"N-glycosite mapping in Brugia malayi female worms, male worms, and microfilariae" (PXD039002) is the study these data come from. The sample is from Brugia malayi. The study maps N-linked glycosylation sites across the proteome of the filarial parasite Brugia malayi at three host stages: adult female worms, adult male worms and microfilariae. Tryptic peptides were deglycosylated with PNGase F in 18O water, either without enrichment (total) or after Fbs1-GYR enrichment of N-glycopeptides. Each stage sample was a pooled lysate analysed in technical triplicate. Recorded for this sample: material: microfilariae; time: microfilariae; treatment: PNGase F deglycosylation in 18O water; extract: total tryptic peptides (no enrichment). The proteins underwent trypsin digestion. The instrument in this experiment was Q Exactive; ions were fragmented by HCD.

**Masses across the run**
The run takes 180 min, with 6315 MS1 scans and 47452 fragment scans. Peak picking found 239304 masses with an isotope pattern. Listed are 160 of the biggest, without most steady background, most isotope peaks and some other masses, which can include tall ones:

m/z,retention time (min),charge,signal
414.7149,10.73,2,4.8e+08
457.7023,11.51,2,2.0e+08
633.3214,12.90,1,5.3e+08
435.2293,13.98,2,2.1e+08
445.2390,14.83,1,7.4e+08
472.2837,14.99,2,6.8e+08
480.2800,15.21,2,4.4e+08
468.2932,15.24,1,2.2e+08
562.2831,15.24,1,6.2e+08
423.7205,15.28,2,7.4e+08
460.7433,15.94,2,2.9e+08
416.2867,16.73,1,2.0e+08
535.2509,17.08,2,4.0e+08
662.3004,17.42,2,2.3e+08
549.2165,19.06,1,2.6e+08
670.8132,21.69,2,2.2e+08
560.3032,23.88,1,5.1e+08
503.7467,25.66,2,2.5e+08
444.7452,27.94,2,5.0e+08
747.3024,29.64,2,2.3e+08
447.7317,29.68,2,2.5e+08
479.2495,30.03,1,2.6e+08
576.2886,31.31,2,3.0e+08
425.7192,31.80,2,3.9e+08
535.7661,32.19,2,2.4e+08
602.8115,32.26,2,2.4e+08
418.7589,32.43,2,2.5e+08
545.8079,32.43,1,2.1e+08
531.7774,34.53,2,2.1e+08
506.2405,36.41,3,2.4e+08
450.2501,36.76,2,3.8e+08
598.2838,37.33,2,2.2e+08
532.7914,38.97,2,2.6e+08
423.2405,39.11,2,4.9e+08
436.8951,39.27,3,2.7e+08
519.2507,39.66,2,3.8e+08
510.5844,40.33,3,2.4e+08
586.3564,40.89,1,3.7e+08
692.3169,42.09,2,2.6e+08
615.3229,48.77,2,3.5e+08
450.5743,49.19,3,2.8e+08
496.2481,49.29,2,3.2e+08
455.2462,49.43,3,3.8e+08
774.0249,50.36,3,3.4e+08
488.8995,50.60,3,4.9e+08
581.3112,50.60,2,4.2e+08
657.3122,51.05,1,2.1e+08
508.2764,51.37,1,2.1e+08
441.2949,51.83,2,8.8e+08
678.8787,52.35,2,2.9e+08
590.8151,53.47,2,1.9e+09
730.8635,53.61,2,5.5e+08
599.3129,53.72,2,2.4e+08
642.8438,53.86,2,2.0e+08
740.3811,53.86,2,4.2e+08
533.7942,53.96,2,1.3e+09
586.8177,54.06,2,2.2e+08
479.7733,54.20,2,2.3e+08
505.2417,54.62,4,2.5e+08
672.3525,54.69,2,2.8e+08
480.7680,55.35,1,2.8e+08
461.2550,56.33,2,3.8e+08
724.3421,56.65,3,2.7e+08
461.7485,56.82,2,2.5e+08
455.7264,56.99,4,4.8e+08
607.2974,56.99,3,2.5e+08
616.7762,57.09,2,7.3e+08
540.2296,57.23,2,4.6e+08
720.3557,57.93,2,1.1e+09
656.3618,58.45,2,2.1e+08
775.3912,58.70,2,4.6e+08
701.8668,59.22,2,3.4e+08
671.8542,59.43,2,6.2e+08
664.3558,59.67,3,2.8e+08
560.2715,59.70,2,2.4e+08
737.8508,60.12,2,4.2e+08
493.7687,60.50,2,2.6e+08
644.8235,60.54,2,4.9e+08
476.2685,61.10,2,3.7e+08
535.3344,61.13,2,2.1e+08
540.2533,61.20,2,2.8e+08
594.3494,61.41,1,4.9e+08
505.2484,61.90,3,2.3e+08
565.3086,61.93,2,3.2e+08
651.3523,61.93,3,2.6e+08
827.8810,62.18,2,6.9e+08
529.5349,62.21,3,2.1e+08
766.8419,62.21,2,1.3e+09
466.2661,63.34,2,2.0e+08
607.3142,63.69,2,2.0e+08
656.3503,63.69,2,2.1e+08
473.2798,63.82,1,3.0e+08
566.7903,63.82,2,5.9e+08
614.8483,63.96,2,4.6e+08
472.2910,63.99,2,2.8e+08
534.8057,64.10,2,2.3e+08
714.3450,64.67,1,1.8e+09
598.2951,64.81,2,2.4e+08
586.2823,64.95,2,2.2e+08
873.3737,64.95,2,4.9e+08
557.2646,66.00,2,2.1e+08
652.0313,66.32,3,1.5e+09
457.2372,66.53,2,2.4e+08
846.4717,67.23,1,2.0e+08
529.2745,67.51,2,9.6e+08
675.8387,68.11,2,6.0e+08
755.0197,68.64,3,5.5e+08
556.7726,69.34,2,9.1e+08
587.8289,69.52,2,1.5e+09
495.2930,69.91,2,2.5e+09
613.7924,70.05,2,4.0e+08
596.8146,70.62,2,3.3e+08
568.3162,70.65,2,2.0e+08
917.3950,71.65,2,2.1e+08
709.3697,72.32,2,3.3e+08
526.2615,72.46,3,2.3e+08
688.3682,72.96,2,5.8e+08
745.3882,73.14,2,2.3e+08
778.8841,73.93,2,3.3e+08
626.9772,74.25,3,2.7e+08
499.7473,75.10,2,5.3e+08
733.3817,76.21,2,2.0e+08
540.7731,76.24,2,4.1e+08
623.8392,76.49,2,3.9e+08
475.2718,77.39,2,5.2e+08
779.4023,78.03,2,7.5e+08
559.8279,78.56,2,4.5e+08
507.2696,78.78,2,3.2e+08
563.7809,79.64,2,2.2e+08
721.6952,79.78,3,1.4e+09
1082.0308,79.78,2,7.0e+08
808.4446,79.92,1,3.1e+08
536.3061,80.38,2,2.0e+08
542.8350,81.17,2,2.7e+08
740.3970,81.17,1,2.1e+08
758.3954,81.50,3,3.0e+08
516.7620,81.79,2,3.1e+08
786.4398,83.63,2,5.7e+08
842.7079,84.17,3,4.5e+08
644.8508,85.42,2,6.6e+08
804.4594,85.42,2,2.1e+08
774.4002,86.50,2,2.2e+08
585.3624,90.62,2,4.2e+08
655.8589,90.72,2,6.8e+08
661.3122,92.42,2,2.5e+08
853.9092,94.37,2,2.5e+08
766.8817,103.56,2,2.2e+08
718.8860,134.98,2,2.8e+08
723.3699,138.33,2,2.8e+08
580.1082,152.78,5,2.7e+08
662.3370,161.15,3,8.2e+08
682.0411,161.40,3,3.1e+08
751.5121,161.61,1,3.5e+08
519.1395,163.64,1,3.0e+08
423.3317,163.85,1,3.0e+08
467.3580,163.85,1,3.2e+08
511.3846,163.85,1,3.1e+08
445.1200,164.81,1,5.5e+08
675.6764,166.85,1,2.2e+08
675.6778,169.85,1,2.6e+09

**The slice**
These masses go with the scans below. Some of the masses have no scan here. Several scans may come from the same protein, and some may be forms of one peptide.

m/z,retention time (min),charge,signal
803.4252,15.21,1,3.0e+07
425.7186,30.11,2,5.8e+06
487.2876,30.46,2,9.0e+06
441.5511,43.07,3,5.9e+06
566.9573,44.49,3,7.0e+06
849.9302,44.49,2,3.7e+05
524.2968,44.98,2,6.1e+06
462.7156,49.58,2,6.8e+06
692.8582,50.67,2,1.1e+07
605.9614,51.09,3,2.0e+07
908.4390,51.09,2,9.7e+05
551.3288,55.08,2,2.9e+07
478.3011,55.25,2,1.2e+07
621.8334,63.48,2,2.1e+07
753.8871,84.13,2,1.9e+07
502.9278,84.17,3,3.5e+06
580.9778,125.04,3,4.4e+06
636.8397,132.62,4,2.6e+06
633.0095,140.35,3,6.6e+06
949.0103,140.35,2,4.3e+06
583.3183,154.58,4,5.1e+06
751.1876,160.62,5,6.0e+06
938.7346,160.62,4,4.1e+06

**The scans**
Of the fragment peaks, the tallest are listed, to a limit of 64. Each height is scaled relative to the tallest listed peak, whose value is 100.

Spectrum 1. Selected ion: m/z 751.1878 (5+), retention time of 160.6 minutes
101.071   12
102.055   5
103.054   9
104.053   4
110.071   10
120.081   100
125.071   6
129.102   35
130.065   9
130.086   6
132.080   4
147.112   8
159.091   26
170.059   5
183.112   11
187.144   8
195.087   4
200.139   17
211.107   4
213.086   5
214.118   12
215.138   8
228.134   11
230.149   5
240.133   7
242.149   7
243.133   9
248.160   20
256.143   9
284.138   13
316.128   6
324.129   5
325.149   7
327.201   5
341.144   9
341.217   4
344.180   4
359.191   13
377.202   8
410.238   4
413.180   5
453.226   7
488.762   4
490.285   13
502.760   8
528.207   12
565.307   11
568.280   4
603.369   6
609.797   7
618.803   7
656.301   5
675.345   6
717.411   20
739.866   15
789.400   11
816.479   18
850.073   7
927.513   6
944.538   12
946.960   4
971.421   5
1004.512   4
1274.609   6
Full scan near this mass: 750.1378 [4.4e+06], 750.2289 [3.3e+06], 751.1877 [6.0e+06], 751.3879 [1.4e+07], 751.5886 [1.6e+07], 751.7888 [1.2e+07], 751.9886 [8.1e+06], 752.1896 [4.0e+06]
Ion assignments: y1 +K at 147.11, y2 +T at 248.16, y3 +E at 377.20, y4 +L at 490.29, y5 +I at 603.37, y6 +N at 717.41, y7 +V at 816.48, y8 +Q at 944.54, b5 at 565.31, b8²⁺ +PDQ at 453.23, b9 +V at 1004.51, b9²⁺ at 502.76, b10²⁺ +M at 568.28, b11²⁺ +T at 618.80, b12²⁺ +L at 675.35, b13²⁺ +E at 739.87, b14²⁺ +V at 789.40, b16²⁺ +WE at 946.96, b21²⁺ at 1274.61, b21³⁺ at 850.07, y1-H2O at 129.10, y1-NH3 at 130.09, y2-H2O at 230.15, y3-H2O at 359.19, y8-NH3 at 927.51, b4-H2O at 410.24, b11-H2O²⁺ at 609.80, internal-TL-CO at 187.14, internal-GH at 195.09, internal-QV-CO at 200.14, internal-PD at 213.09, internal-VN at 214.12, internal-TL at 215.14, internal-QV at 228.13, internal-LQ at 242.15, internal-LE at 243.13, internal-PW-CO at 256.14, internal-PW at 284.14, internal-WE at 316.13, internal-EGH at 324.13, internal-VNI at 327.20, internal-PDQ at 341.14, internal-LQV at 341.22, internal-TLE at 344.18, internal-PWE at 413.18, internal-PWED at 528.21, immonium Q at 101.07, immonium E at 102.06, immonium M at 104.05, immonium H at 110.07, immonium F at 120.08, immonium W at 159.09
Plausible peptides:
1) KLEGHPDQVMTLEVWEKPWEDFLQVNILETK (99%)
From: Cystatin cpi-2 (cpi-2, A0A0K0IP23)

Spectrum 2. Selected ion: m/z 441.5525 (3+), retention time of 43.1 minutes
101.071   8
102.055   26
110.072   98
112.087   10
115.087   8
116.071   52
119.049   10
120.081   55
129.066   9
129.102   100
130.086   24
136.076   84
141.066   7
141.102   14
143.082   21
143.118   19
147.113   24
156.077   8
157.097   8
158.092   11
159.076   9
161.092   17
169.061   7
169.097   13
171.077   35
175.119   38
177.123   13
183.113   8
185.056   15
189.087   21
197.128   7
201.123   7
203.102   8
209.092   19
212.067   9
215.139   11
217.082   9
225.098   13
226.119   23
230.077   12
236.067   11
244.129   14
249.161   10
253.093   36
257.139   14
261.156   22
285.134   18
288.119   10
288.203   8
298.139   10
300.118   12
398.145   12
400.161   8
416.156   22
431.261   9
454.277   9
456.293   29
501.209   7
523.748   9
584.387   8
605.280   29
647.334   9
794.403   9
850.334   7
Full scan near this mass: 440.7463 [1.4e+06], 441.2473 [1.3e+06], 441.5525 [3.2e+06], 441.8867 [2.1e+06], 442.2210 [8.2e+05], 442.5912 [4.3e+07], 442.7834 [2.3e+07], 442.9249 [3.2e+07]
Ion assignments: y1 +K at 147.11, y2 +N at 261.16, y4 +AV at 431.26, y6 +TD at 647.33, y7 +F at 794.40, y9²⁺ +DH at 523.75, y10²⁺ +Y at 605.28, y1-H2O at 129.10, y1-NH3 at 130.09, y2-NH3 at 244.13, a2 at 249.16, internal-TDA at 288.12, internal-DHF at 400.16, internal-YDH at 416.16, internal-DHFT at 501.21, immonium H at 110.07, immonium F at 120.08, immonium Y at 136.08
Plausible peptides:
1) IYDHFTDAVNK (95%)
From: Dolichyl-diphosphooligosaccharide--protein glycosyltransferase subunit 1 (Bma-ribo-1, A0A0K0JKY4)

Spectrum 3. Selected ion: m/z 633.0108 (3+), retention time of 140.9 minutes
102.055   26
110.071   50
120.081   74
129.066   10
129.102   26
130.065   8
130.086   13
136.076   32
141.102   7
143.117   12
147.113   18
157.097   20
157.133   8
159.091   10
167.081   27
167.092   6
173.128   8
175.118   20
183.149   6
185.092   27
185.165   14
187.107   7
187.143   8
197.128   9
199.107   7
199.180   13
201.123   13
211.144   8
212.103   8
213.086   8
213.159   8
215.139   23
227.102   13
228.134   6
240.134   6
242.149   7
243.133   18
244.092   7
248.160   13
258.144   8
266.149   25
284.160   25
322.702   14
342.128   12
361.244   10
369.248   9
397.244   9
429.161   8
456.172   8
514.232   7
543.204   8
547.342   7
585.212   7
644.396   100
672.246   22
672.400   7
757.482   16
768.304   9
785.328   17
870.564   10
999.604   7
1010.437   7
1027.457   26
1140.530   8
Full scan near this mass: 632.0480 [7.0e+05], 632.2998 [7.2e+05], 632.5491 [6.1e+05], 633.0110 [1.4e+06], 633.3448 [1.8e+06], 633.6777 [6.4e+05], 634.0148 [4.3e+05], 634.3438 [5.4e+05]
Ion assignments: y1 +K at 147.11, y2 +T at 248.16, y3 +L at 361.24, y5 +SV at 547.34, y6 +P at 644.40, y6²⁺ at 322.70, y7 +L at 757.48, y8 +L at 870.56, y9 +E at 999.60, b2 +SP at 185.09, b4 +ED at 429.16, b5 +N at 543.20, b6 +E at 672.25, b7 +I at 785.33, b9 +LE at 1027.46, b10 +L at 1140.53, y1-H2O at 129.10, y1-NH3 at 130.09, b2-H2O at 167.08, b7-NH3 at 768.30, b9-NH3 at 1010.44, a2 at 157.10, internal-PSV-H2O at 266.15, internal-PSV at 284.16, internal-PED at 342.13, internal-LPSV at 397.24, internal-PEDN at 456.17, internal-PEDNE at 585.21, immonium E at 102.06
Plausible peptides:
1) SPEDNEILELLPSVLTK (99%)
From: Cystatin cpi-2 (cpi-2, A0A0K0IP23)

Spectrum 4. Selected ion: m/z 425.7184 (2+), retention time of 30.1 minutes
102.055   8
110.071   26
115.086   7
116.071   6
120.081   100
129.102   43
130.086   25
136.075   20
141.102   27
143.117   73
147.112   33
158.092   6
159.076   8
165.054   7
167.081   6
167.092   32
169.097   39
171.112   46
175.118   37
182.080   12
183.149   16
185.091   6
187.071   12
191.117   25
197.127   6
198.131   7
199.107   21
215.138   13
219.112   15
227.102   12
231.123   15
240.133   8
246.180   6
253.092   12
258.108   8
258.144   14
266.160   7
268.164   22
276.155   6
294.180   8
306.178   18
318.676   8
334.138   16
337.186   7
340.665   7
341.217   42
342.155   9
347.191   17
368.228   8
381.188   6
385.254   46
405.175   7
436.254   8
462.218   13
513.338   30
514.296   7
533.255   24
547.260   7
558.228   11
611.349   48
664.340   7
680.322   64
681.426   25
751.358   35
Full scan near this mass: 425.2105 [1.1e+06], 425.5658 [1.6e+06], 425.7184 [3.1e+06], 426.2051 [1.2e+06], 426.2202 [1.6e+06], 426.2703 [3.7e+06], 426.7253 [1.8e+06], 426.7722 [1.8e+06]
Ion assignments: y1 +K at 147.11, y2 +E at 276.16, y3 +A at 347.19, y4 +D at 462.22, y5 +A at 533.26, y6 +F at 680.32, y6²⁺ at 340.67, y7 +A at 751.36, b2 +VA at 171.11, y1-H2O at 129.10, y1-NH3 at 130.09, y2-H2O at 258.14, a2 at 143.12, internal-ADA at 258.11, internal-FAD at 334.14, internal-AFAD at 405.18, immonium E at 102.06, immonium F at 120.08
Plausible peptides:
1) VAFADAEK (99%)
From: Dolichyl-diphosphooligosaccharide--protein glycosyltransferase subunit 1 (Bma-ribo-1, A0A0K0JKY4)
Apparently also in the isolation window: KHDPSVPEPIR, 3+, precursor 425.57. Ions: y1 at 175.12, b2 at 266.16, b3 at 381.19, y3 at 385.25, y4 at 514.30, y5 at 611.35, b6 at 664.34

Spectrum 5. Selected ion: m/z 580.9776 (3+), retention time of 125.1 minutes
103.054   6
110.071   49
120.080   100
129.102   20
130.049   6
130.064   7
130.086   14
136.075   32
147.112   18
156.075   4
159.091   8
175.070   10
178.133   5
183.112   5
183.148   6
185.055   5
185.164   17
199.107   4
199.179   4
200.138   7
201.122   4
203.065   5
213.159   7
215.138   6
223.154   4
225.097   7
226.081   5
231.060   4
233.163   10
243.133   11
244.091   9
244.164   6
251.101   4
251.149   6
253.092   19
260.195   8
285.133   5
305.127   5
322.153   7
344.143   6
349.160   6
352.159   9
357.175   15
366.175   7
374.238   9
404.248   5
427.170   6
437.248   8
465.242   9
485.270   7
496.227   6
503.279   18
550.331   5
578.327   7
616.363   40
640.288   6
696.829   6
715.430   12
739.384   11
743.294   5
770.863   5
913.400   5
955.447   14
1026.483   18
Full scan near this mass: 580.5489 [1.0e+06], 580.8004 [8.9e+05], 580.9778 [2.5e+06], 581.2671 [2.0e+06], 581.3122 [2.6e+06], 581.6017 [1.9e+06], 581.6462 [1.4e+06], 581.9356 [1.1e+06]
Ion assignments: y1 +K at 147.11, y2 +L at 260.20, y3 +N at 374.24, y4 +E at 503.28, y5 +I at 616.36, y6 +V at 715.43, b2 +IV at 213.16, b4 +DH at 465.24, b5 +L at 578.33, b8 +FDD at 955.45, b9 +A at 1026.48, y1-H2O at 129.10, y1-NH3 at 130.09, y4-H2O at 485.27, a2 at 185.16, a4 at 437.25, a5 at 550.33, internal-DD-CO at 203.07, internal-IE-CO at 215.14, internal-HL-CO at 223.15, internal-DH-CO at 225.10, internal-EN-H2O at 226.08, internal-DD at 231.06, internal-IE at 243.13, internal-EN at 244.09, internal-HL at 251.15, internal-DH at 253.09, internal-VDH at 352.16, internal-IEN at 357.18, internal-DHL at 366.18, immonium H at 110.07, immonium F at 120.08
Plausible peptides:
1) IVDHLFDDAVIENLK (99%)
From: Dolichyl-diphosphooligosaccharide--protein glycosyltransferase subunit 1 (Bma-ribo-1, A0A0K0JKY4)

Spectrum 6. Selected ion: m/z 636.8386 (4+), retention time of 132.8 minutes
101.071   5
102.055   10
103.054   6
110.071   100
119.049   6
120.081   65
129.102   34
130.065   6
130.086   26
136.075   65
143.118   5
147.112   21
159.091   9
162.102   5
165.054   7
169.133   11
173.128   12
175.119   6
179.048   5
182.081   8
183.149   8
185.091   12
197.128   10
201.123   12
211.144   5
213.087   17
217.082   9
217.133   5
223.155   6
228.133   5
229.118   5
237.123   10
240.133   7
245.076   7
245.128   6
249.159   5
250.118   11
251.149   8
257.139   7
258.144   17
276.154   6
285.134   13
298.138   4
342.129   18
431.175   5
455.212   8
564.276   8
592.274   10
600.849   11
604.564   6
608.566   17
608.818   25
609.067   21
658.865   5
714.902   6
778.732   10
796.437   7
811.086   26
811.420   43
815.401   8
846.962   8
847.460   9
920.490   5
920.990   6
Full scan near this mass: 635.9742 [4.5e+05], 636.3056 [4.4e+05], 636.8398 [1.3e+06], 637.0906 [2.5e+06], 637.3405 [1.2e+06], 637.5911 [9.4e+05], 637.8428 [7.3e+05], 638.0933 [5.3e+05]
Ion assignments: y1 +K at 147.11, y2 +E at 276.15, y11²⁺ at 600.85, y13²⁺ +LD at 714.90, y14²⁺ +Y at 796.44, y15²⁺ +T at 846.96, y16²⁺ +F at 920.49, y20³⁺ at 778.73, y21³⁺ +P at 811.09, y21⁴⁺ at 608.57, b2 +LP at 211.14, b4 +DE at 455.21, y1-H2O at 129.10, y1-NH3 at 130.09, y2-H2O at 258.14, a2 at 183.15, internal-PV-CO at 169.13, internal-TV-CO at 173.13, internal-PD-CO at 185.09, internal-PV at 197.13, internal-TV at 201.12, internal-PD at 213.09, internal-DT at 217.08, internal-LH-CO at 223.16, internal-LD at 229.12, internal-DE at 245.08, internal-LH at 251.15, internal-HF-CO at 257.14, internal-HF at 285.13, internal-PDE at 342.13, internal-PDELH at 592.27, immonium E at 102.06, immonium H at 110.07, immonium F at 120.08, immonium Y at 136.08, y21⁴⁺ M+1 at 608.82, y21⁴⁺ M+2 at 609.07, y21³⁺ M+1 at 811.42, y15²⁺ M+1 at 847.46, y16²⁺ M+1 at 920.99
Plausible peptides:
1) LPDELHFTYLDTTGRPVITVEK (90%)
From: Dolichyl-diphosphooligosaccharide--protein glycosyltransferase subunit 1 (Bma-ribo-1, A0A0K0JKY4)

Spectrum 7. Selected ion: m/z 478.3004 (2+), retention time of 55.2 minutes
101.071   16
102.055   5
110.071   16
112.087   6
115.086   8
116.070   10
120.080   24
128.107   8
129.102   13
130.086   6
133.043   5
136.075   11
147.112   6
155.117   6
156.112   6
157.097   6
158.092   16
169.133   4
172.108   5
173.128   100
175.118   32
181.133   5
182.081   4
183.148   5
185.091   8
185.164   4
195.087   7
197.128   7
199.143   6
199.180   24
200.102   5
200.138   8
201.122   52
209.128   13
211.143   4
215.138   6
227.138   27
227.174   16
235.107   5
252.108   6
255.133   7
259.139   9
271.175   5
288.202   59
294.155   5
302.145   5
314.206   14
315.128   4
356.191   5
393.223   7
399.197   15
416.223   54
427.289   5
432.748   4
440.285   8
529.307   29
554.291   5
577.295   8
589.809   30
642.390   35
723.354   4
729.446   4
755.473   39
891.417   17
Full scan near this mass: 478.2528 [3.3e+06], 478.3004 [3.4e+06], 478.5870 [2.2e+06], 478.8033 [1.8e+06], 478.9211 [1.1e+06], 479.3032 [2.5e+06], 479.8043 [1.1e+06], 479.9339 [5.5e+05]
Ion assignments: y1 +R at 175.12, y4 +PSG at 416.22, y5 +L at 529.31, y6 +L at 642.39, y7 +I at 755.47, b2 +TV at 201.12, b3 +I at 314.21, b4 +L at 427.29, y1-NH3 at 158.09, y3-NH3 at 302.15, y4-NH3 at 399.20, y4-NH3²⁺ at 200.10, a2 at 173.13, internal-PS-CO at 157.10, internal-LP-CO at 183.15, internal-PS at 185.09, internal-IL-CO at 199.18, internal-LP at 211.14, internal-IL at 227.17, immonium R-NH3 at 112.09
Plausible peptides:
1) TVILLPSGR (99%)
From: Dolichyl-diphosphooligosaccharide--protein glycosyltransferase subunit 1 (Bma-ribo-1, A0A0K0JKY4)

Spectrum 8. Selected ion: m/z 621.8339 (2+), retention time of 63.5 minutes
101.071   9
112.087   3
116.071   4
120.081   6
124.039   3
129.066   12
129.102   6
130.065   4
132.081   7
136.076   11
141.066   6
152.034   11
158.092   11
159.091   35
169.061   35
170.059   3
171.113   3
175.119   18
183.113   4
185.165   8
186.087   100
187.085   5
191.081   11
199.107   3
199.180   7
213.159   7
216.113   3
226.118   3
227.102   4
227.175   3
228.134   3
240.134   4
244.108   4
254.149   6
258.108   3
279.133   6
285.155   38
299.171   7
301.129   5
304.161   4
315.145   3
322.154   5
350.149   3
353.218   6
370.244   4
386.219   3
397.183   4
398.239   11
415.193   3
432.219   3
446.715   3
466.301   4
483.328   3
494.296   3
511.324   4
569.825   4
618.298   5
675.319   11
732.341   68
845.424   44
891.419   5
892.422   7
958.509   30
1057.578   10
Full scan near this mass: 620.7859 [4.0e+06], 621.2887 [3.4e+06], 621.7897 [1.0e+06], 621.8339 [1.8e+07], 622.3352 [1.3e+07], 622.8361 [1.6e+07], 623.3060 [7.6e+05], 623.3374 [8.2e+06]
Ion assignments: y1 +R at 175.12, y2 +E at 304.16, y3 +Q at 432.22, y4 +W at 618.30, y5 +G at 675.32, y6 +G at 732.34, y7 +L at 845.42, y8 +L at 958.51, y9 +V at 1057.58, b2 +GQ at 186.09, b3 +V at 285.16, b4 +L at 398.24, b5 +L at 511.32, y3-NH3 at 415.19, b2-NH3 at 169.06, b5-NH3 at 494.30, a2 at 158.09, a4 at 370.24, a5 at 483.33, internal-LG at 171.11, internal-VL-CO at 185.17, internal-LL-CO at 199.18, internal-VL at 213.16, internal-GW-CO at 216.11, internal-LL at 227.18, internal-QV at 228.13, internal-GW at 244.11, internal-QE at 258.11, internal-GGW at 301.13, internal-WQ at 315.15, immonium Q at 101.07, immonium R-NH3 at 112.09, immonium W at 159.09
Plausible peptides:
1) GQVLLGGWQER (99%)
From: Cystatin cpi-2 (cpi-2, A0A0K0IP23)

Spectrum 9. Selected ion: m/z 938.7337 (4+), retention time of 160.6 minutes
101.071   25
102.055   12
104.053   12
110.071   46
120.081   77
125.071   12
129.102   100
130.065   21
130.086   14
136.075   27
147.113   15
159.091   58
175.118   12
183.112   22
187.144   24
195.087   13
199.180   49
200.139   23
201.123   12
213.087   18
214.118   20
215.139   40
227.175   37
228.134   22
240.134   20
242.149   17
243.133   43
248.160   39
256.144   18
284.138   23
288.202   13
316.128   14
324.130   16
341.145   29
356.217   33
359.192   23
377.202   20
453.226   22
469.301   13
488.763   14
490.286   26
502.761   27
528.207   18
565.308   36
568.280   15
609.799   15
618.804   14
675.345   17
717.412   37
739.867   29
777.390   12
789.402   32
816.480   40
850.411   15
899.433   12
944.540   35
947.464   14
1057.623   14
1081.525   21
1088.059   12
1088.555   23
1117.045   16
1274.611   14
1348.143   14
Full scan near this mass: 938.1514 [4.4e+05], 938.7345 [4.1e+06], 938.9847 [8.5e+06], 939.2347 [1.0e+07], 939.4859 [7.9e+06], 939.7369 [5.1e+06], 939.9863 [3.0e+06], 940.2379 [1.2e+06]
Same neutral mass as scan 1, at another charge and at about the same time. Shared peaks include scan 1's b21²⁺, y1, y2, y3, y4, y6, y7 and y8.
Ion assignments: y1 +K at 147.11, y2 +T at 248.16, y3 +E at 377.20, y4 +L at 490.29, y6 +NI at 717.41, y7 +V at 816.48, y8 +Q at 944.54, y9 +L at 1057.62, y17²⁺ at 1088.06, b5 at 565.31, b7 +PD at 777.39, b8²⁺ +Q at 453.23, b9²⁺ +V at 502.76, b10²⁺ +M at 568.28, b11²⁺ +T at 618.80, b12²⁺ +L at 675.35, b13²⁺ +E at 739.87, b14²⁺ +V at 789.40, b21²⁺ at 1274.61, b22²⁺ +F at 1348.14, y1-H2O at 129.10, y1-NH3 at 130.09, y3-H2O at 359.19, b11-H2O²⁺ at 609.80, internal-TL-CO at 187.14, internal-GH at 195.09, internal-IL-CO at 199.18, internal-QV-CO at 200.14, internal-PD at 213.09, internal-VN at 214.12, internal-TL at 215.14, internal-IL at 227.18, internal-QV at 228.13, internal-LQ at 242.15, internal-LE at 243.13, internal-PW-CO at 256.14, internal-PW at 284.14, internal-WE at 316.13, internal-EGH at 324.13, internal-PDQ at 341.15, internal-ILE at 356.22, internal-PWED at 528.21, immonium Q at 101.07, immonium E at 102.06, immonium M at 104.05, immonium H at 110.07, immonium F at 120.08, immonium W at 159.09, y17²⁺ M+1 at 1088.56
Plausible peptides:
1) KLEGHPDQVMTLEVWEKPWEDFLQVNILETK (99%)
From: Cystatin cpi-2 (cpi-2, A0A0K0IP23)

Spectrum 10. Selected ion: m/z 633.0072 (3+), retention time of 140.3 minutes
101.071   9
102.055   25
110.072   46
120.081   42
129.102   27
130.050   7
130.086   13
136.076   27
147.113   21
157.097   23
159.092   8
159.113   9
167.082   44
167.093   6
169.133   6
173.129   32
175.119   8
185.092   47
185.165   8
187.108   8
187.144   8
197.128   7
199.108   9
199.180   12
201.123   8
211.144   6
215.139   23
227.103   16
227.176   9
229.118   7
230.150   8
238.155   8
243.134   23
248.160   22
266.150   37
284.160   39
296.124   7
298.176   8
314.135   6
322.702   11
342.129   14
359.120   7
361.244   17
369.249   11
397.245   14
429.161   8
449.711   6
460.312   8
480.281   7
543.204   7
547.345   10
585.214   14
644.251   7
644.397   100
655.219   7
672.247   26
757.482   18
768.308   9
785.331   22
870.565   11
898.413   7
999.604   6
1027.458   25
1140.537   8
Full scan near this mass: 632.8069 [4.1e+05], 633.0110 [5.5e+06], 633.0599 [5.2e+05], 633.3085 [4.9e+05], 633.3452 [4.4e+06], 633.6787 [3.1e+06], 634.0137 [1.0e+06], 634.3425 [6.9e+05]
The same precursor as scan 3. Recurring here: scan 3's y2, y3, y5, y6, y6²⁺, y7, y8 and y9.
Ion assignments: y1 +K at 147.11, y2 +T at 248.16, y3 +L at 361.24, y4 +V at 460.31, y5 +S at 547.35, y6 +P at 644.40, y6²⁺ at 322.70, y7 +L at 757.48, y8 +L at 870.57, y9 +E at 999.60, b2 +SP at 185.09, b3 +E at 314.14, b4 +D at 429.16, b5 +N at 543.20, b6 +E at 672.25, b7 +I at 785.33, b8 +L at 898.41, b9 +E at 1027.46, b10 +L at 1140.54, y1-H2O at 129.10, y1-NH3 at 130.09, y2-H2O at 230.15, b2-H2O at 167.08, b3-H2O at 296.12, b6-NH3 at 655.22, b7-NH3 at 768.31, a2 at 157.10, a6 at 644.25, internal-SV-CO at 159.11, internal-SV at 187.11, internal-LT-CO at 187.14, internal-LT-H2O at 197.13, internal-PE-CO at 199.11, internal-IL-CO at 199.18, internal-LP at 211.14, internal-LT at 215.14, internal-PE at 227.10, internal-IL at 227.18, internal-EI at 243.13, internal-PSV-H2O at 266.15, internal-PSV at 284.16, internal-LPS at 298.18, internal-PED at 342.13, internal-EDN at 359.12, internal-LPSV at 397.25, internal-PEDNE at 585.21, immonium E at 102.06
Plausible peptides:
1) SPEDNEILELLPSVLTK (90%)
From: Cystatin cpi-2 (cpi-2, A0A0K0IP23)

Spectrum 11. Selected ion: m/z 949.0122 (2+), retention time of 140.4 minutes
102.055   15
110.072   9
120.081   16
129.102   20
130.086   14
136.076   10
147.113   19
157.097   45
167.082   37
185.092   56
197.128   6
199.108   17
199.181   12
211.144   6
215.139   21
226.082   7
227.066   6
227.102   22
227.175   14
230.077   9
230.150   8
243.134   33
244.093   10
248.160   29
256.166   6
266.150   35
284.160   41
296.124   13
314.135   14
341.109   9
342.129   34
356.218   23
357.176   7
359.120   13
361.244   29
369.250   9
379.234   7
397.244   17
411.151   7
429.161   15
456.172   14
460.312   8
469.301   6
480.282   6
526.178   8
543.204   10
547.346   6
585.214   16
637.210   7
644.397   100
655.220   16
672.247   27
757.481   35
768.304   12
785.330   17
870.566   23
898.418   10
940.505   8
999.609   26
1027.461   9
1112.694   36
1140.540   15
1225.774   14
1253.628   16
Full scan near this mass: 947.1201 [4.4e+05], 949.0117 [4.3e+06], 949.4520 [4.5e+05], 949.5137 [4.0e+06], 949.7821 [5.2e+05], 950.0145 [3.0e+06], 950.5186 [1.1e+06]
The same neutral mass as scan 3, in a different charge state. Shared peaks include that scan's y1, y2, y3, y5, y6, y7, y8 and y9.
Ion assignments: y1 +K at 147.11, y2 +T at 248.16, y3 +L at 361.24, y4 +V at 460.31, y5 +S at 547.35, y6 +P at 644.40, y7 +L at 757.48, y8 +L at 870.57, y9 +E at 999.61, y10 +L at 1112.69, y11 +I at 1225.77, b2 +SP at 185.09, b3 +E at 314.14, b4 +D at 429.16, b5 +N at 543.20, b6 +E at 672.25, b7 +I at 785.33, b8 +L at 898.42, b9 +E at 1027.46, b10 +L at 1140.54, b11 +L at 1253.63, y1-H2O at 129.10, y1-NH3 at 130.09, y2-H2O at 230.15, b2-H2O at 167.08, b3-H2O at 296.12, b4-H2O at 411.15, b5-NH3 at 526.18, b6-NH3 at 655.22, b7-NH3 at 768.30, a2 at 157.10, prec-NH3²⁺ at 940.51, internal-LT-H2O at 197.13, internal-PE-CO at 199.11, internal-IL-CO at 199.18, internal-LP at 211.14, internal-LT at 215.14, internal-NE-H2O at 226.08, internal-PE at 227.10, internal-IL at 227.18, internal-DN at 230.08, internal-EI at 243.13, internal-NE at 244.09, internal-PSV-H2O at 266.15, internal-PSV at 284.16, internal-EDN-H2O at 341.11, internal-PED at 342.13, internal-EIL at 356.22, internal-NEI at 357.18, internal-EDN at 359.12, internal-LPSV at 397.24, internal-PEDN at 456.17, internal-ILEL at 469.30, internal-PEDNE at 585.21, immonium E at 102.06
Plausible peptides:
1) SPEDNEILELLPSVLTK (99%)
From: Cystatin cpi-2 (cpi-2, A0A0K0IP23)

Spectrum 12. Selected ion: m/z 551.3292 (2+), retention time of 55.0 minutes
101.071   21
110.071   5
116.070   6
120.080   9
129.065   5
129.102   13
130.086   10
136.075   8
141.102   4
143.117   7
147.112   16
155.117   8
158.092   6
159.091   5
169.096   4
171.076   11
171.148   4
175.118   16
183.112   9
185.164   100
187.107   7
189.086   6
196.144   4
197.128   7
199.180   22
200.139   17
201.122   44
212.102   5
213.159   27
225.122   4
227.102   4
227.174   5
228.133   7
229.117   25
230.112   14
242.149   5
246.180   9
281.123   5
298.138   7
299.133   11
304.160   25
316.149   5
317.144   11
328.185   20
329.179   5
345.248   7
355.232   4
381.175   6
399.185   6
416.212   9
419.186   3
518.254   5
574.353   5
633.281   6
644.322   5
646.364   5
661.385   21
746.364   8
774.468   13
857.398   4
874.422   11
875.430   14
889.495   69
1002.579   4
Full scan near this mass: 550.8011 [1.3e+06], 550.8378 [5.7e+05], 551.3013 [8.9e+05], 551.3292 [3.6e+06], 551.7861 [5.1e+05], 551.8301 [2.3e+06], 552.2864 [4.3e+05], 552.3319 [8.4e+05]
Ion assignments: y1 +K at 147.11, y2 +V at 246.18, y3 +V at 345.25, y5 +TQ at 574.35, y6 +S at 661.39, y7 +I at 774.47, y8 +D at 889.50, y9 +I at 1002.58, b2 +VI at 213.16, b3 +D at 328.19, y1-H2O at 129.10, y1-NH3 at 130.09, a2 at 185.16, internal-DIS-H2O at 298.14, internal-STQ-H2O at 299.13, internal-DIS at 316.15, internal-STQ at 317.14, internal-TQV at 329.18, internal-STQV at 416.21, immonium Q at 101.07
Plausible peptides:
1) VIDISTQVVK (99%)
From: Dolichyl-diphosphooligosaccharide--protein glycosyltransferase subunit 1 (Bma-ribo-1, A0A0K0JKY4)
Apparently also in the isolation window: IIQLDVDER, 2+, precursor 550.80. Ions: y1 at 175.12, b2 at 227.17, y2 at 304.16, b3 at 355.23, y3 at 419.19, y4 at 518.25, y5 at 633.28, y6 at 746.36, y7 at 874.42

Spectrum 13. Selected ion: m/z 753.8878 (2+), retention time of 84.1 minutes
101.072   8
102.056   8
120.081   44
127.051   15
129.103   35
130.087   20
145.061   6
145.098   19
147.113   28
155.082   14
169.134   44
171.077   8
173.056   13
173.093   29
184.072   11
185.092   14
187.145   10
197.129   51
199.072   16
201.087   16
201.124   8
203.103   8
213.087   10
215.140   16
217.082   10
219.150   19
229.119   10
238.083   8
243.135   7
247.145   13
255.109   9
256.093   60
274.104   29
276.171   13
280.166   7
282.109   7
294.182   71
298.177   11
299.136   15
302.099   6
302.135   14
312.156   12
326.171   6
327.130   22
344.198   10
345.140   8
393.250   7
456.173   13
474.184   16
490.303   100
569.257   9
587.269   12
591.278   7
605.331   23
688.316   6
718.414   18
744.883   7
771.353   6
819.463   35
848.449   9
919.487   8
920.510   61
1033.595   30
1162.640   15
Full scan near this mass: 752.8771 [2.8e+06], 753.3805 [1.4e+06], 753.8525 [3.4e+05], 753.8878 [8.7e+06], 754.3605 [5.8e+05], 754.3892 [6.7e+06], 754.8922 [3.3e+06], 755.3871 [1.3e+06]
Ion assignments: y1 +K at 147.11, y2 +F at 294.18, y3 +V at 393.25, y4 +P at 490.30, y5 +D at 605.33, y6 +I at 718.41, y7 +T at 819.46, y8 +T at 920.51, y9 +L at 1033.60, y10 +E at 1162.64, b2 +GD at 173.06, b3 +T at 274.10, b4 +A at 345.14, b5 +E at 474.18, b6 +L at 587.27, b7 +T at 688.32, y1-H2O at 129.10, y1-NH3 at 130.09, y2-H2O at 276.17, b3-H2O at 256.09, b4-H2O at 327.13, b5-H2O at 456.17, b6-H2O at 569.26, b8-H2O at 771.35, a2 at 145.06, prec-H2O²⁺ at 744.88, internal-TA-CO at 145.10, internal-TA-H2O at 155.08, internal-PV-CO at 169.13, internal-TA at 173.09, internal-DP-CO at 185.09, internal-LT-CO at 187.15, internal-PV at 197.13, internal-DT-H2O at 199.07, internal-AE at 201.09, internal-ID-CO at 201.12, internal-TT at 203.10, internal-DP at 213.09, internal-LT at 215.14, internal-DT at 217.08, internal-VF-CO at 219.15, internal-ID at 229.12, internal-EL at 243.14, internal-VF at 247.15, internal-TAE at 302.14, internal-DPV at 312.16, internal-IDP at 326.17, internal-PVF at 344.20, immonium E at 102.06, immonium F at 120.08
Plausible peptides:
1) GDTAELTTIDPVFK (99%)
From: Bm4711 (bma-ttr-45, A0A0J9XZR7)

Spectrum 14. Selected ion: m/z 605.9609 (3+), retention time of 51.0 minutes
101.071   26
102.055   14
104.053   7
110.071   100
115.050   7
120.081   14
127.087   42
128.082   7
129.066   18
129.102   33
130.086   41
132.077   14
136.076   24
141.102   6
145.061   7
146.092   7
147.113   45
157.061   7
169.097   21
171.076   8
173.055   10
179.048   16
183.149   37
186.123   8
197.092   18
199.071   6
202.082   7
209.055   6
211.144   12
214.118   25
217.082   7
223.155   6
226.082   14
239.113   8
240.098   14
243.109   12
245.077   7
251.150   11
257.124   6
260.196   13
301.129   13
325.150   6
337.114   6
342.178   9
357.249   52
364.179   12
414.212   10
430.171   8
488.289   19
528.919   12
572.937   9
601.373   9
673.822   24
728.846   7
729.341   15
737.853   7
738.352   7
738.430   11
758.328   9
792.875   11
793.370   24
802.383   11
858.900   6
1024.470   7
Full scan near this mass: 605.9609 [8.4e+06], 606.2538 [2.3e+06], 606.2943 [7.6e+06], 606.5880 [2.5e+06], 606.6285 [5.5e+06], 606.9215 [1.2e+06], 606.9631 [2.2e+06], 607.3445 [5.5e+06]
Ion assignments: y1 +K at 147.11, y2 +I at 260.20, y3 +P at 357.25, y4 +M at 488.29, y5 +L at 601.37, y6 +H at 738.43, y11²⁺ at 673.82, y12²⁺ +Q at 737.85, y14²⁺ +NQ at 858.90, y14³⁺ at 572.94, b2 +VN at 214.12, b3 +Q at 342.18, y1-H2O at 129.10, y1-NH3 at 130.09, y12-H2O²⁺ at 728.85, y12-NH3²⁺ at 729.34, y13-H2O²⁺ at 792.88, y13-NH3²⁺ at 793.37, b2-NH3 at 197.09, b3-NH3 at 325.15, a2 at 186.12, internal-PI-CO at 183.15, internal-SN at 202.08, internal-PI at 211.14, internal-DE-CO at 217.08, internal-HL-CO at 223.16, internal-NQ at 243.11, internal-DE at 245.08, internal-HL at 251.15, internal-QQ at 257.12, internal-YH at 301.13, internal-YHL at 414.21, internal-EYH at 430.17, immonium Q at 101.07, immonium E at 102.06, immonium M at 104.05, immonium H at 110.07, immonium Y at 136.08, y12²⁺ M+1 at 738.35
Plausible peptides:
1) VNQQSNDEYHLMPIK (99%)
From: Cystatin cpi-2 (cpi-2, A0A0K0IP23)

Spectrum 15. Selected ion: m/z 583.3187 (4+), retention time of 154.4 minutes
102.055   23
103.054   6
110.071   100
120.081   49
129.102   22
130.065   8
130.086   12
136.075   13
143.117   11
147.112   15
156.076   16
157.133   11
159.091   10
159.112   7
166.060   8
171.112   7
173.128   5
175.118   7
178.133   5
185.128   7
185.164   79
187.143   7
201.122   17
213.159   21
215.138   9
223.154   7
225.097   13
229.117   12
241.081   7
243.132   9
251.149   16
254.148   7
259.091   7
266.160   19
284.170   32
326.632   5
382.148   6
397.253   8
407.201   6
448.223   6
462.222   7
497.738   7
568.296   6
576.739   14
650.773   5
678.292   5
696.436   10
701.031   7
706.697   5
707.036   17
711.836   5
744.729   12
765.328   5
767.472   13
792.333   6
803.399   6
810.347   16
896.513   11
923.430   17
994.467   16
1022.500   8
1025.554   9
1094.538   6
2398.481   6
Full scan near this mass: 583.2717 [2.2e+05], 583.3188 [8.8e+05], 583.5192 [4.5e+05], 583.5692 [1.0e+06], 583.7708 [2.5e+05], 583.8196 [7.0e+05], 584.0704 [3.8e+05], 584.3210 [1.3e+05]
Ion assignments: y1 +K at 147.11, y2 +H at 284.17, y3 +I at 397.25, y6 +ISV at 696.44, y7 +A at 767.47, y8 +E at 896.51, y9 +E at 1025.55, y19³⁺ at 706.70, b2 +VI at 213.16, b9 at 1022.50, b10²⁺ +I at 568.30, y1-H2O at 129.10, y1-NH3 at 130.09, y2-H2O at 266.16, a2 at 185.16, immonium E at 102.06, immonium H at 110.07, immonium W at 159.09
Plausible peptides:
1) VIEVSHWGNIAVEEAISVIHK (99%)
From: Dolichyl-diphosphooligosaccharide--protein glycosyltransferase subunit 1 (Bma-ribo-1, A0A0K0JKY4)

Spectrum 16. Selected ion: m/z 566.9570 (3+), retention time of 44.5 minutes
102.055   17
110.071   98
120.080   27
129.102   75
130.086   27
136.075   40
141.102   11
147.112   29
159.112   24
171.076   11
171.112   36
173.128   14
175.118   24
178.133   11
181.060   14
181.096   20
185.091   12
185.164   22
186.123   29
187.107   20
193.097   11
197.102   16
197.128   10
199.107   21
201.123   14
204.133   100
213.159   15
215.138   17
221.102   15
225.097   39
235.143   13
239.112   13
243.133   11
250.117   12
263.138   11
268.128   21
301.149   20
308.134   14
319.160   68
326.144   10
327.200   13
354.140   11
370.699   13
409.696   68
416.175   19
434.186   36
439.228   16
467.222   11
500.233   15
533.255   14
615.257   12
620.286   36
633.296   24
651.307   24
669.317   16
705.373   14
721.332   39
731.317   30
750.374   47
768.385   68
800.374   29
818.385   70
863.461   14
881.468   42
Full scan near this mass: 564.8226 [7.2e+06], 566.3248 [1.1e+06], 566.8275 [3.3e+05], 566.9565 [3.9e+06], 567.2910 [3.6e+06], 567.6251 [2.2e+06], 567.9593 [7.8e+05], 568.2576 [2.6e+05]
Ion assignments: y1 +K at 147.11, y2 +G at 204.13, y3 +N(deam) at 319.16, y4 +D at 434.19, y5 +V at 533.26, y6 +S at 620.29, y7 +T at 721.33, y8 +P at 818.39, y8²⁺ at 409.70, b2 +LE at 243.13, b4 +SH at 467.22, b6 +TT at 669.32, b7 +V at 768.39, b8 +L at 881.47, y1-H2O at 129.10, y1-NH3 at 130.09, y2-H2O at 186.12, y2-NH3 at 187.11, y3-H2O at 301.15, y4-H2O at 416.18, y8-H2O at 800.37, b6-H2O at 651.31, b7-H2O at 750.37, b8-H2O at 863.46, a2 at 215.14, a4 at 439.23, internal-PT-CO at 171.11, internal-TV-CO at 173.13, internal-PT-H2O at 181.10, internal-VL-CO at 185.16, internal-SH-CO at 197.10, internal-PT at 199.11, internal-TV at 201.12, internal-VL at 213.16, internal-HT-H2O at 221.10, internal-SH at 225.10, internal-HT at 239.11, internal-SHT-H2O at 308.13, internal-SHT at 326.14, internal-ESH at 354.14, internal-PTSVD at 500.23, internal-PTSVDN(deam) at 615.26, immonium E at 102.06, immonium H at 110.07
Plausible peptides:
1) LESHTTVLPTSVDN(deam)GK (99%)
From: Dolichyl-diphosphooligosaccharide--protein glycosyltransferase subunit 1 (Bma-ribo-1, A0A0K0JKY4)

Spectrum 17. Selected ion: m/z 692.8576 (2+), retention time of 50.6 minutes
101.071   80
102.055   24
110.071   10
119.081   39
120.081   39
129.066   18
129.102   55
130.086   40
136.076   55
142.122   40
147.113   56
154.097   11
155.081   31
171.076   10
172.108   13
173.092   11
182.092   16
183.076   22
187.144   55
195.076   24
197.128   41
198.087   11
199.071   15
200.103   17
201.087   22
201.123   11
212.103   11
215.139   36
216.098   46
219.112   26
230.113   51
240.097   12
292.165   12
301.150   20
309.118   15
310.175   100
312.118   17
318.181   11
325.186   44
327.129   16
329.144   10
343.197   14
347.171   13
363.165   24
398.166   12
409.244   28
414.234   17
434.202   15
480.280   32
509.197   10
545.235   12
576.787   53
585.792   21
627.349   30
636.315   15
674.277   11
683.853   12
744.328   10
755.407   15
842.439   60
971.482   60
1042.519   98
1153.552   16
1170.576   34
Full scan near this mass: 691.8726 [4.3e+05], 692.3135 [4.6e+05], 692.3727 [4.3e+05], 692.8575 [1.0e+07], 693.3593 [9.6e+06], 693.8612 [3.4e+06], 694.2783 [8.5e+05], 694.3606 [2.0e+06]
Ion assignments: y1 +K at 147.11, y2 +Y at 310.18, y3 +V at 409.24, y4 +A at 480.28, y5 +F at 627.35, y6 +Q at 755.41, y7 +S at 842.44, y8 +E at 971.48, y9 +A at 1042.52, y10 +Q at 1170.58, y10²⁺ at 585.79, y11²⁺ +T at 636.32, b2 +IT at 215.14, b3 +Q at 343.20, b4 +A at 414.23, y1-H2O at 129.10, y1-NH3 at 130.09, y2-H2O at 292.17, y10-NH3 at 1153.55, y10-H2O²⁺ at 576.79, b2-H2O at 197.13, b3-H2O at 325.19, a2 at 187.14, prec-H2O²⁺ at 683.85, internal-QA-CO at 172.11, internal-AE-CO at 173.09, internal-AE-H2O at 183.08, internal-SQ-H2O at 198.09, internal-QA at 200.10, internal-AE at 201.09, internal-TQ-H2O at 212.10, internal-SQ at 216.10, internal-FA at 219.11, internal-TQ at 230.11, internal-TQA at 301.15, internal-FAV at 318.18, internal-QAE at 329.14, internal-QFA at 347.17, internal-SQF at 363.17, internal-SQFA at 434.20, immonium Q at 101.07, immonium E at 102.06, immonium F at 120.08, immonium Y at 136.08
Plausible peptides:
1) ITQAESQFAVYK (99%)
From: Dolichyl-diphosphooligosaccharide--protein glycosyltransferase subunit 1 (Bma-ribo-1, A0A0K0JKY4)

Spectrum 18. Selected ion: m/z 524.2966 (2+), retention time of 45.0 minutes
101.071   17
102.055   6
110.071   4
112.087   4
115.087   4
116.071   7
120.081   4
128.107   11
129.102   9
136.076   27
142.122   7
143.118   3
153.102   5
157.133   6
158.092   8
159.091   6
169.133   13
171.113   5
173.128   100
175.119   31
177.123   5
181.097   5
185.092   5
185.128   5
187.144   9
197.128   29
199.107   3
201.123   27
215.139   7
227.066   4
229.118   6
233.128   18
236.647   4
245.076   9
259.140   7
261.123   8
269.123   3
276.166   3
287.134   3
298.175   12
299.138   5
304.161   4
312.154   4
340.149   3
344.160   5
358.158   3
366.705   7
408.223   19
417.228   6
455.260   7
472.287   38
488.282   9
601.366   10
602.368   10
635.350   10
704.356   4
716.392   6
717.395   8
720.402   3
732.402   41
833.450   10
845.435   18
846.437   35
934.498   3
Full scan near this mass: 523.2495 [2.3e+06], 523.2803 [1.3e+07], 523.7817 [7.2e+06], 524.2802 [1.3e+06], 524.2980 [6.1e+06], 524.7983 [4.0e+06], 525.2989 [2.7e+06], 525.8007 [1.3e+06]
Ion assignments: y1 +R at 175.12, y2 +T at 276.17, y4 +PV at 472.29, y4²⁺ at 236.65, y5 +Y at 635.35, y6 +P at 732.40, y6²⁺ at 366.71, y7 +T at 833.45, y7²⁺ at 417.23, y8 +T at 934.50, b2 +LT at 215.14, y1-NH3 at 158.09, y2-NH3 at 259.14, y4-NH3 at 455.26, y7-H2O²⁺ at 408.22, b2-H2O at 197.13, b3-H2O at 298.18, a2 at 187.14, immonium R-NH3 at 112.09, immonium Y at 136.08
Plausible peptides:
1) LTTPYPVTR (99%)
From: Dolichyl-diphosphooligosaccharide--protein glycosyltransferase subunit 1 (Bma-ribo-1, A0A0K0JKY4)
Apparently also in the isolation window: TVEDIAIER, 2+, precursor 523.28. Ions: b2 at 201.12, y2 at 304.16, y4 at 488.28, y5 at 601.37, y6 at 716.39, y7 at 845.44

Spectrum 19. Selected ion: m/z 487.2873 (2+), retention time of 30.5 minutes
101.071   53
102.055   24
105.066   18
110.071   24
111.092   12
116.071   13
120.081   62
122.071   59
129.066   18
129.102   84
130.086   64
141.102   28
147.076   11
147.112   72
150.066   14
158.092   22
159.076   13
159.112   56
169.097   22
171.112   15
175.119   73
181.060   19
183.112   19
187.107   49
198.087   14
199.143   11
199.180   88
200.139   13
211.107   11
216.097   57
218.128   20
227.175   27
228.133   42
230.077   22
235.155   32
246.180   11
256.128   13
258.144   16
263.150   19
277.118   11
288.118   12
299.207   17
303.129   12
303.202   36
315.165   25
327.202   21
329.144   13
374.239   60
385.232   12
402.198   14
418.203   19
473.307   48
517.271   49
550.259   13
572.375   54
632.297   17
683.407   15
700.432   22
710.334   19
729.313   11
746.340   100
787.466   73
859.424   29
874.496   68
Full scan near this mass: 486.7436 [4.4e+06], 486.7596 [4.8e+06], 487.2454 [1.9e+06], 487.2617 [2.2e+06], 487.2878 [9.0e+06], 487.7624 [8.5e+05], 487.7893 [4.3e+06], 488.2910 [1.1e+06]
Ion assignments: y1 +K at 147.11, y2 +V at 246.18, y3 +G at 303.20, y4 +A at 374.24, y5 +V at 473.31, y6 +V at 572.38, y7 +Q at 700.43, y8 +S at 787.47, y9 +S at 874.50, b2 +VS at 187.11, b4 +SQ at 402.20, y1-H2O at 129.10, y1-NH3 at 130.09, y7-NH3 at 683.41, y8-H2O²⁺ at 385.23, b2-H2O at 169.10, b3-H2O at 256.13, a2 at 159.11, internal-VAG at 228.13, internal-SSQ at 303.13, internal-SQV at 315.17, internal-QVV at 327.20, immonium Q at 101.07
Plausible peptides:
1) VSSQVVAGVK (99%)
From: Cystatin cpi-2 (cpi-2, A0A0K0IP23)

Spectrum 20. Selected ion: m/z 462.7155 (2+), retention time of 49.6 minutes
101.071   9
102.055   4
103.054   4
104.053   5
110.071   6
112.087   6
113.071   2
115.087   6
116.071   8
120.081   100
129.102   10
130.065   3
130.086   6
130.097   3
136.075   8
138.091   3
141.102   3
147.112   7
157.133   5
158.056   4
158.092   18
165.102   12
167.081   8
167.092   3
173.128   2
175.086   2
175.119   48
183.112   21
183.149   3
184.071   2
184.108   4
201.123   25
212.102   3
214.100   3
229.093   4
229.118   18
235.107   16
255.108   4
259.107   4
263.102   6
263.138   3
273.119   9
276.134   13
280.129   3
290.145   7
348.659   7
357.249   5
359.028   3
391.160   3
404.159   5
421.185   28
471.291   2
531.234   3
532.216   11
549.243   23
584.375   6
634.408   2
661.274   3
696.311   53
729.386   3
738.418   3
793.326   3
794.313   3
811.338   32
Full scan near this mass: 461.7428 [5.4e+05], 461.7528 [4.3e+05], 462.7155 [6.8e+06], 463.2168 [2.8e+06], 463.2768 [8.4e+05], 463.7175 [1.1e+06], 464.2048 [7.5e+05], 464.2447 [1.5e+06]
Ion assignments: y1 +R at 175.12, y2 +D at 290.15, y3 +M at 421.19, y4 +Q at 549.24, y5 +F at 696.31, y5²⁺ at 348.66, y6 +D at 811.34, b2 +LD at 229.12, y1-NH3 at 158.09, y2-NH3 at 273.12, y3-NH3 at 404.16, y4-H2O at 531.23, y4-NH3 at 532.22, y6-H2O at 793.33, y6-NH3 at 794.31, a2 at 201.12, internal-DF-CO at 235.11, internal-DF at 263.10, internal-FQ at 276.13, internal-DFQ at 391.16, immonium Q at 101.07, immonium M at 104.05, immonium R-NH3 at 112.09, immonium F at 120.08
Plausible peptides:
1) LDFQMDR (99%)
From: Dolichyl-diphosphooligosaccharide--protein glycosyltransferase subunit 1 (Bma-ribo-1, A0A0K0JKY4)

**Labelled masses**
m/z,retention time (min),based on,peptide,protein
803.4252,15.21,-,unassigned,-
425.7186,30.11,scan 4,VAFADAEK,Bma-ribo-1
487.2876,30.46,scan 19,VSSQVVAGVK,cpi-2
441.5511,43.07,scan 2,IYDHFTDAVNK,Bma-ribo-1
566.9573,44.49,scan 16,LESHTTVLPTSVDN(deam)GK,Bma-ribo-1
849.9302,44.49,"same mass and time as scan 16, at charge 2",LESHTTVLPTSVDN(deam)GK,Bma-ribo-1
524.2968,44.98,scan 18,LTTPYPVTR,Bma-ribo-1
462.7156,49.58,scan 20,LDFQMDR,Bma-ribo-1
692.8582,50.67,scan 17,ITQAESQFAVYK,Bma-ribo-1
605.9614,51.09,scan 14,VNQQSNDEYHLMPIK,cpi-2
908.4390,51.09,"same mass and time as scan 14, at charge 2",VNQQSNDEYHLMPIK,cpi-2
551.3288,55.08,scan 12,VIDISTQVVK,Bma-ribo-1
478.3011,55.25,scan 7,TVILLPSGR,Bma-ribo-1
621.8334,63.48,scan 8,GQVLLGGWQER,cpi-2
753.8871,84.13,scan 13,GDTAELTTIDPVFK,bma-ttr-45
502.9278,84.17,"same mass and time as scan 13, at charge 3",GDTAELTTIDPVFK,bma-ttr-45
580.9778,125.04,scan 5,IVDHLFDDAVIENLK,Bma-ribo-1
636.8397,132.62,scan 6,LPDELHFTYLDTTGRPVITVEK,Bma-ribo-1
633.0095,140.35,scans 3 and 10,SPEDNEILELLPSVLTK,cpi-2
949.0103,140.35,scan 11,SPEDNEILELLPSVLTK,cpi-2
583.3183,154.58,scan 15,VIEVSHWGNIAVEEAISVIHK,Bma-ribo-1
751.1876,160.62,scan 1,KLEGHPDQVMTLEVWEKPWEDFLQVNILETK,cpi-2
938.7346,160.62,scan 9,KLEGHPDQVMTLEVWEKPWEDFLQVNILETK,cpi-2

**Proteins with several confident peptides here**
- Scans 1, 3, 8, 9, 10, 11, 14 and 19: 5 peptides of Cystatin cpi-2 (cpi-2, A0A0K0IP23). These scans cover residues 44-86, 90-99 and 126-156 of its 161 residues.
- Scans 2, 4, 5, 6, 7, 12, 15, 16, 17, 18 and 20: 11 peptides of Dolichyl-diphosphooligosaccharide--protein glycosyltransferase subunit 1 (Bma-ribo-1, A0A0K0JKY4). These scans cover residues 36-45, 141-152, 168-192, 228-248, 259-265, 351-365, 379-409, 488-498 and 576-583 of its 603 residues.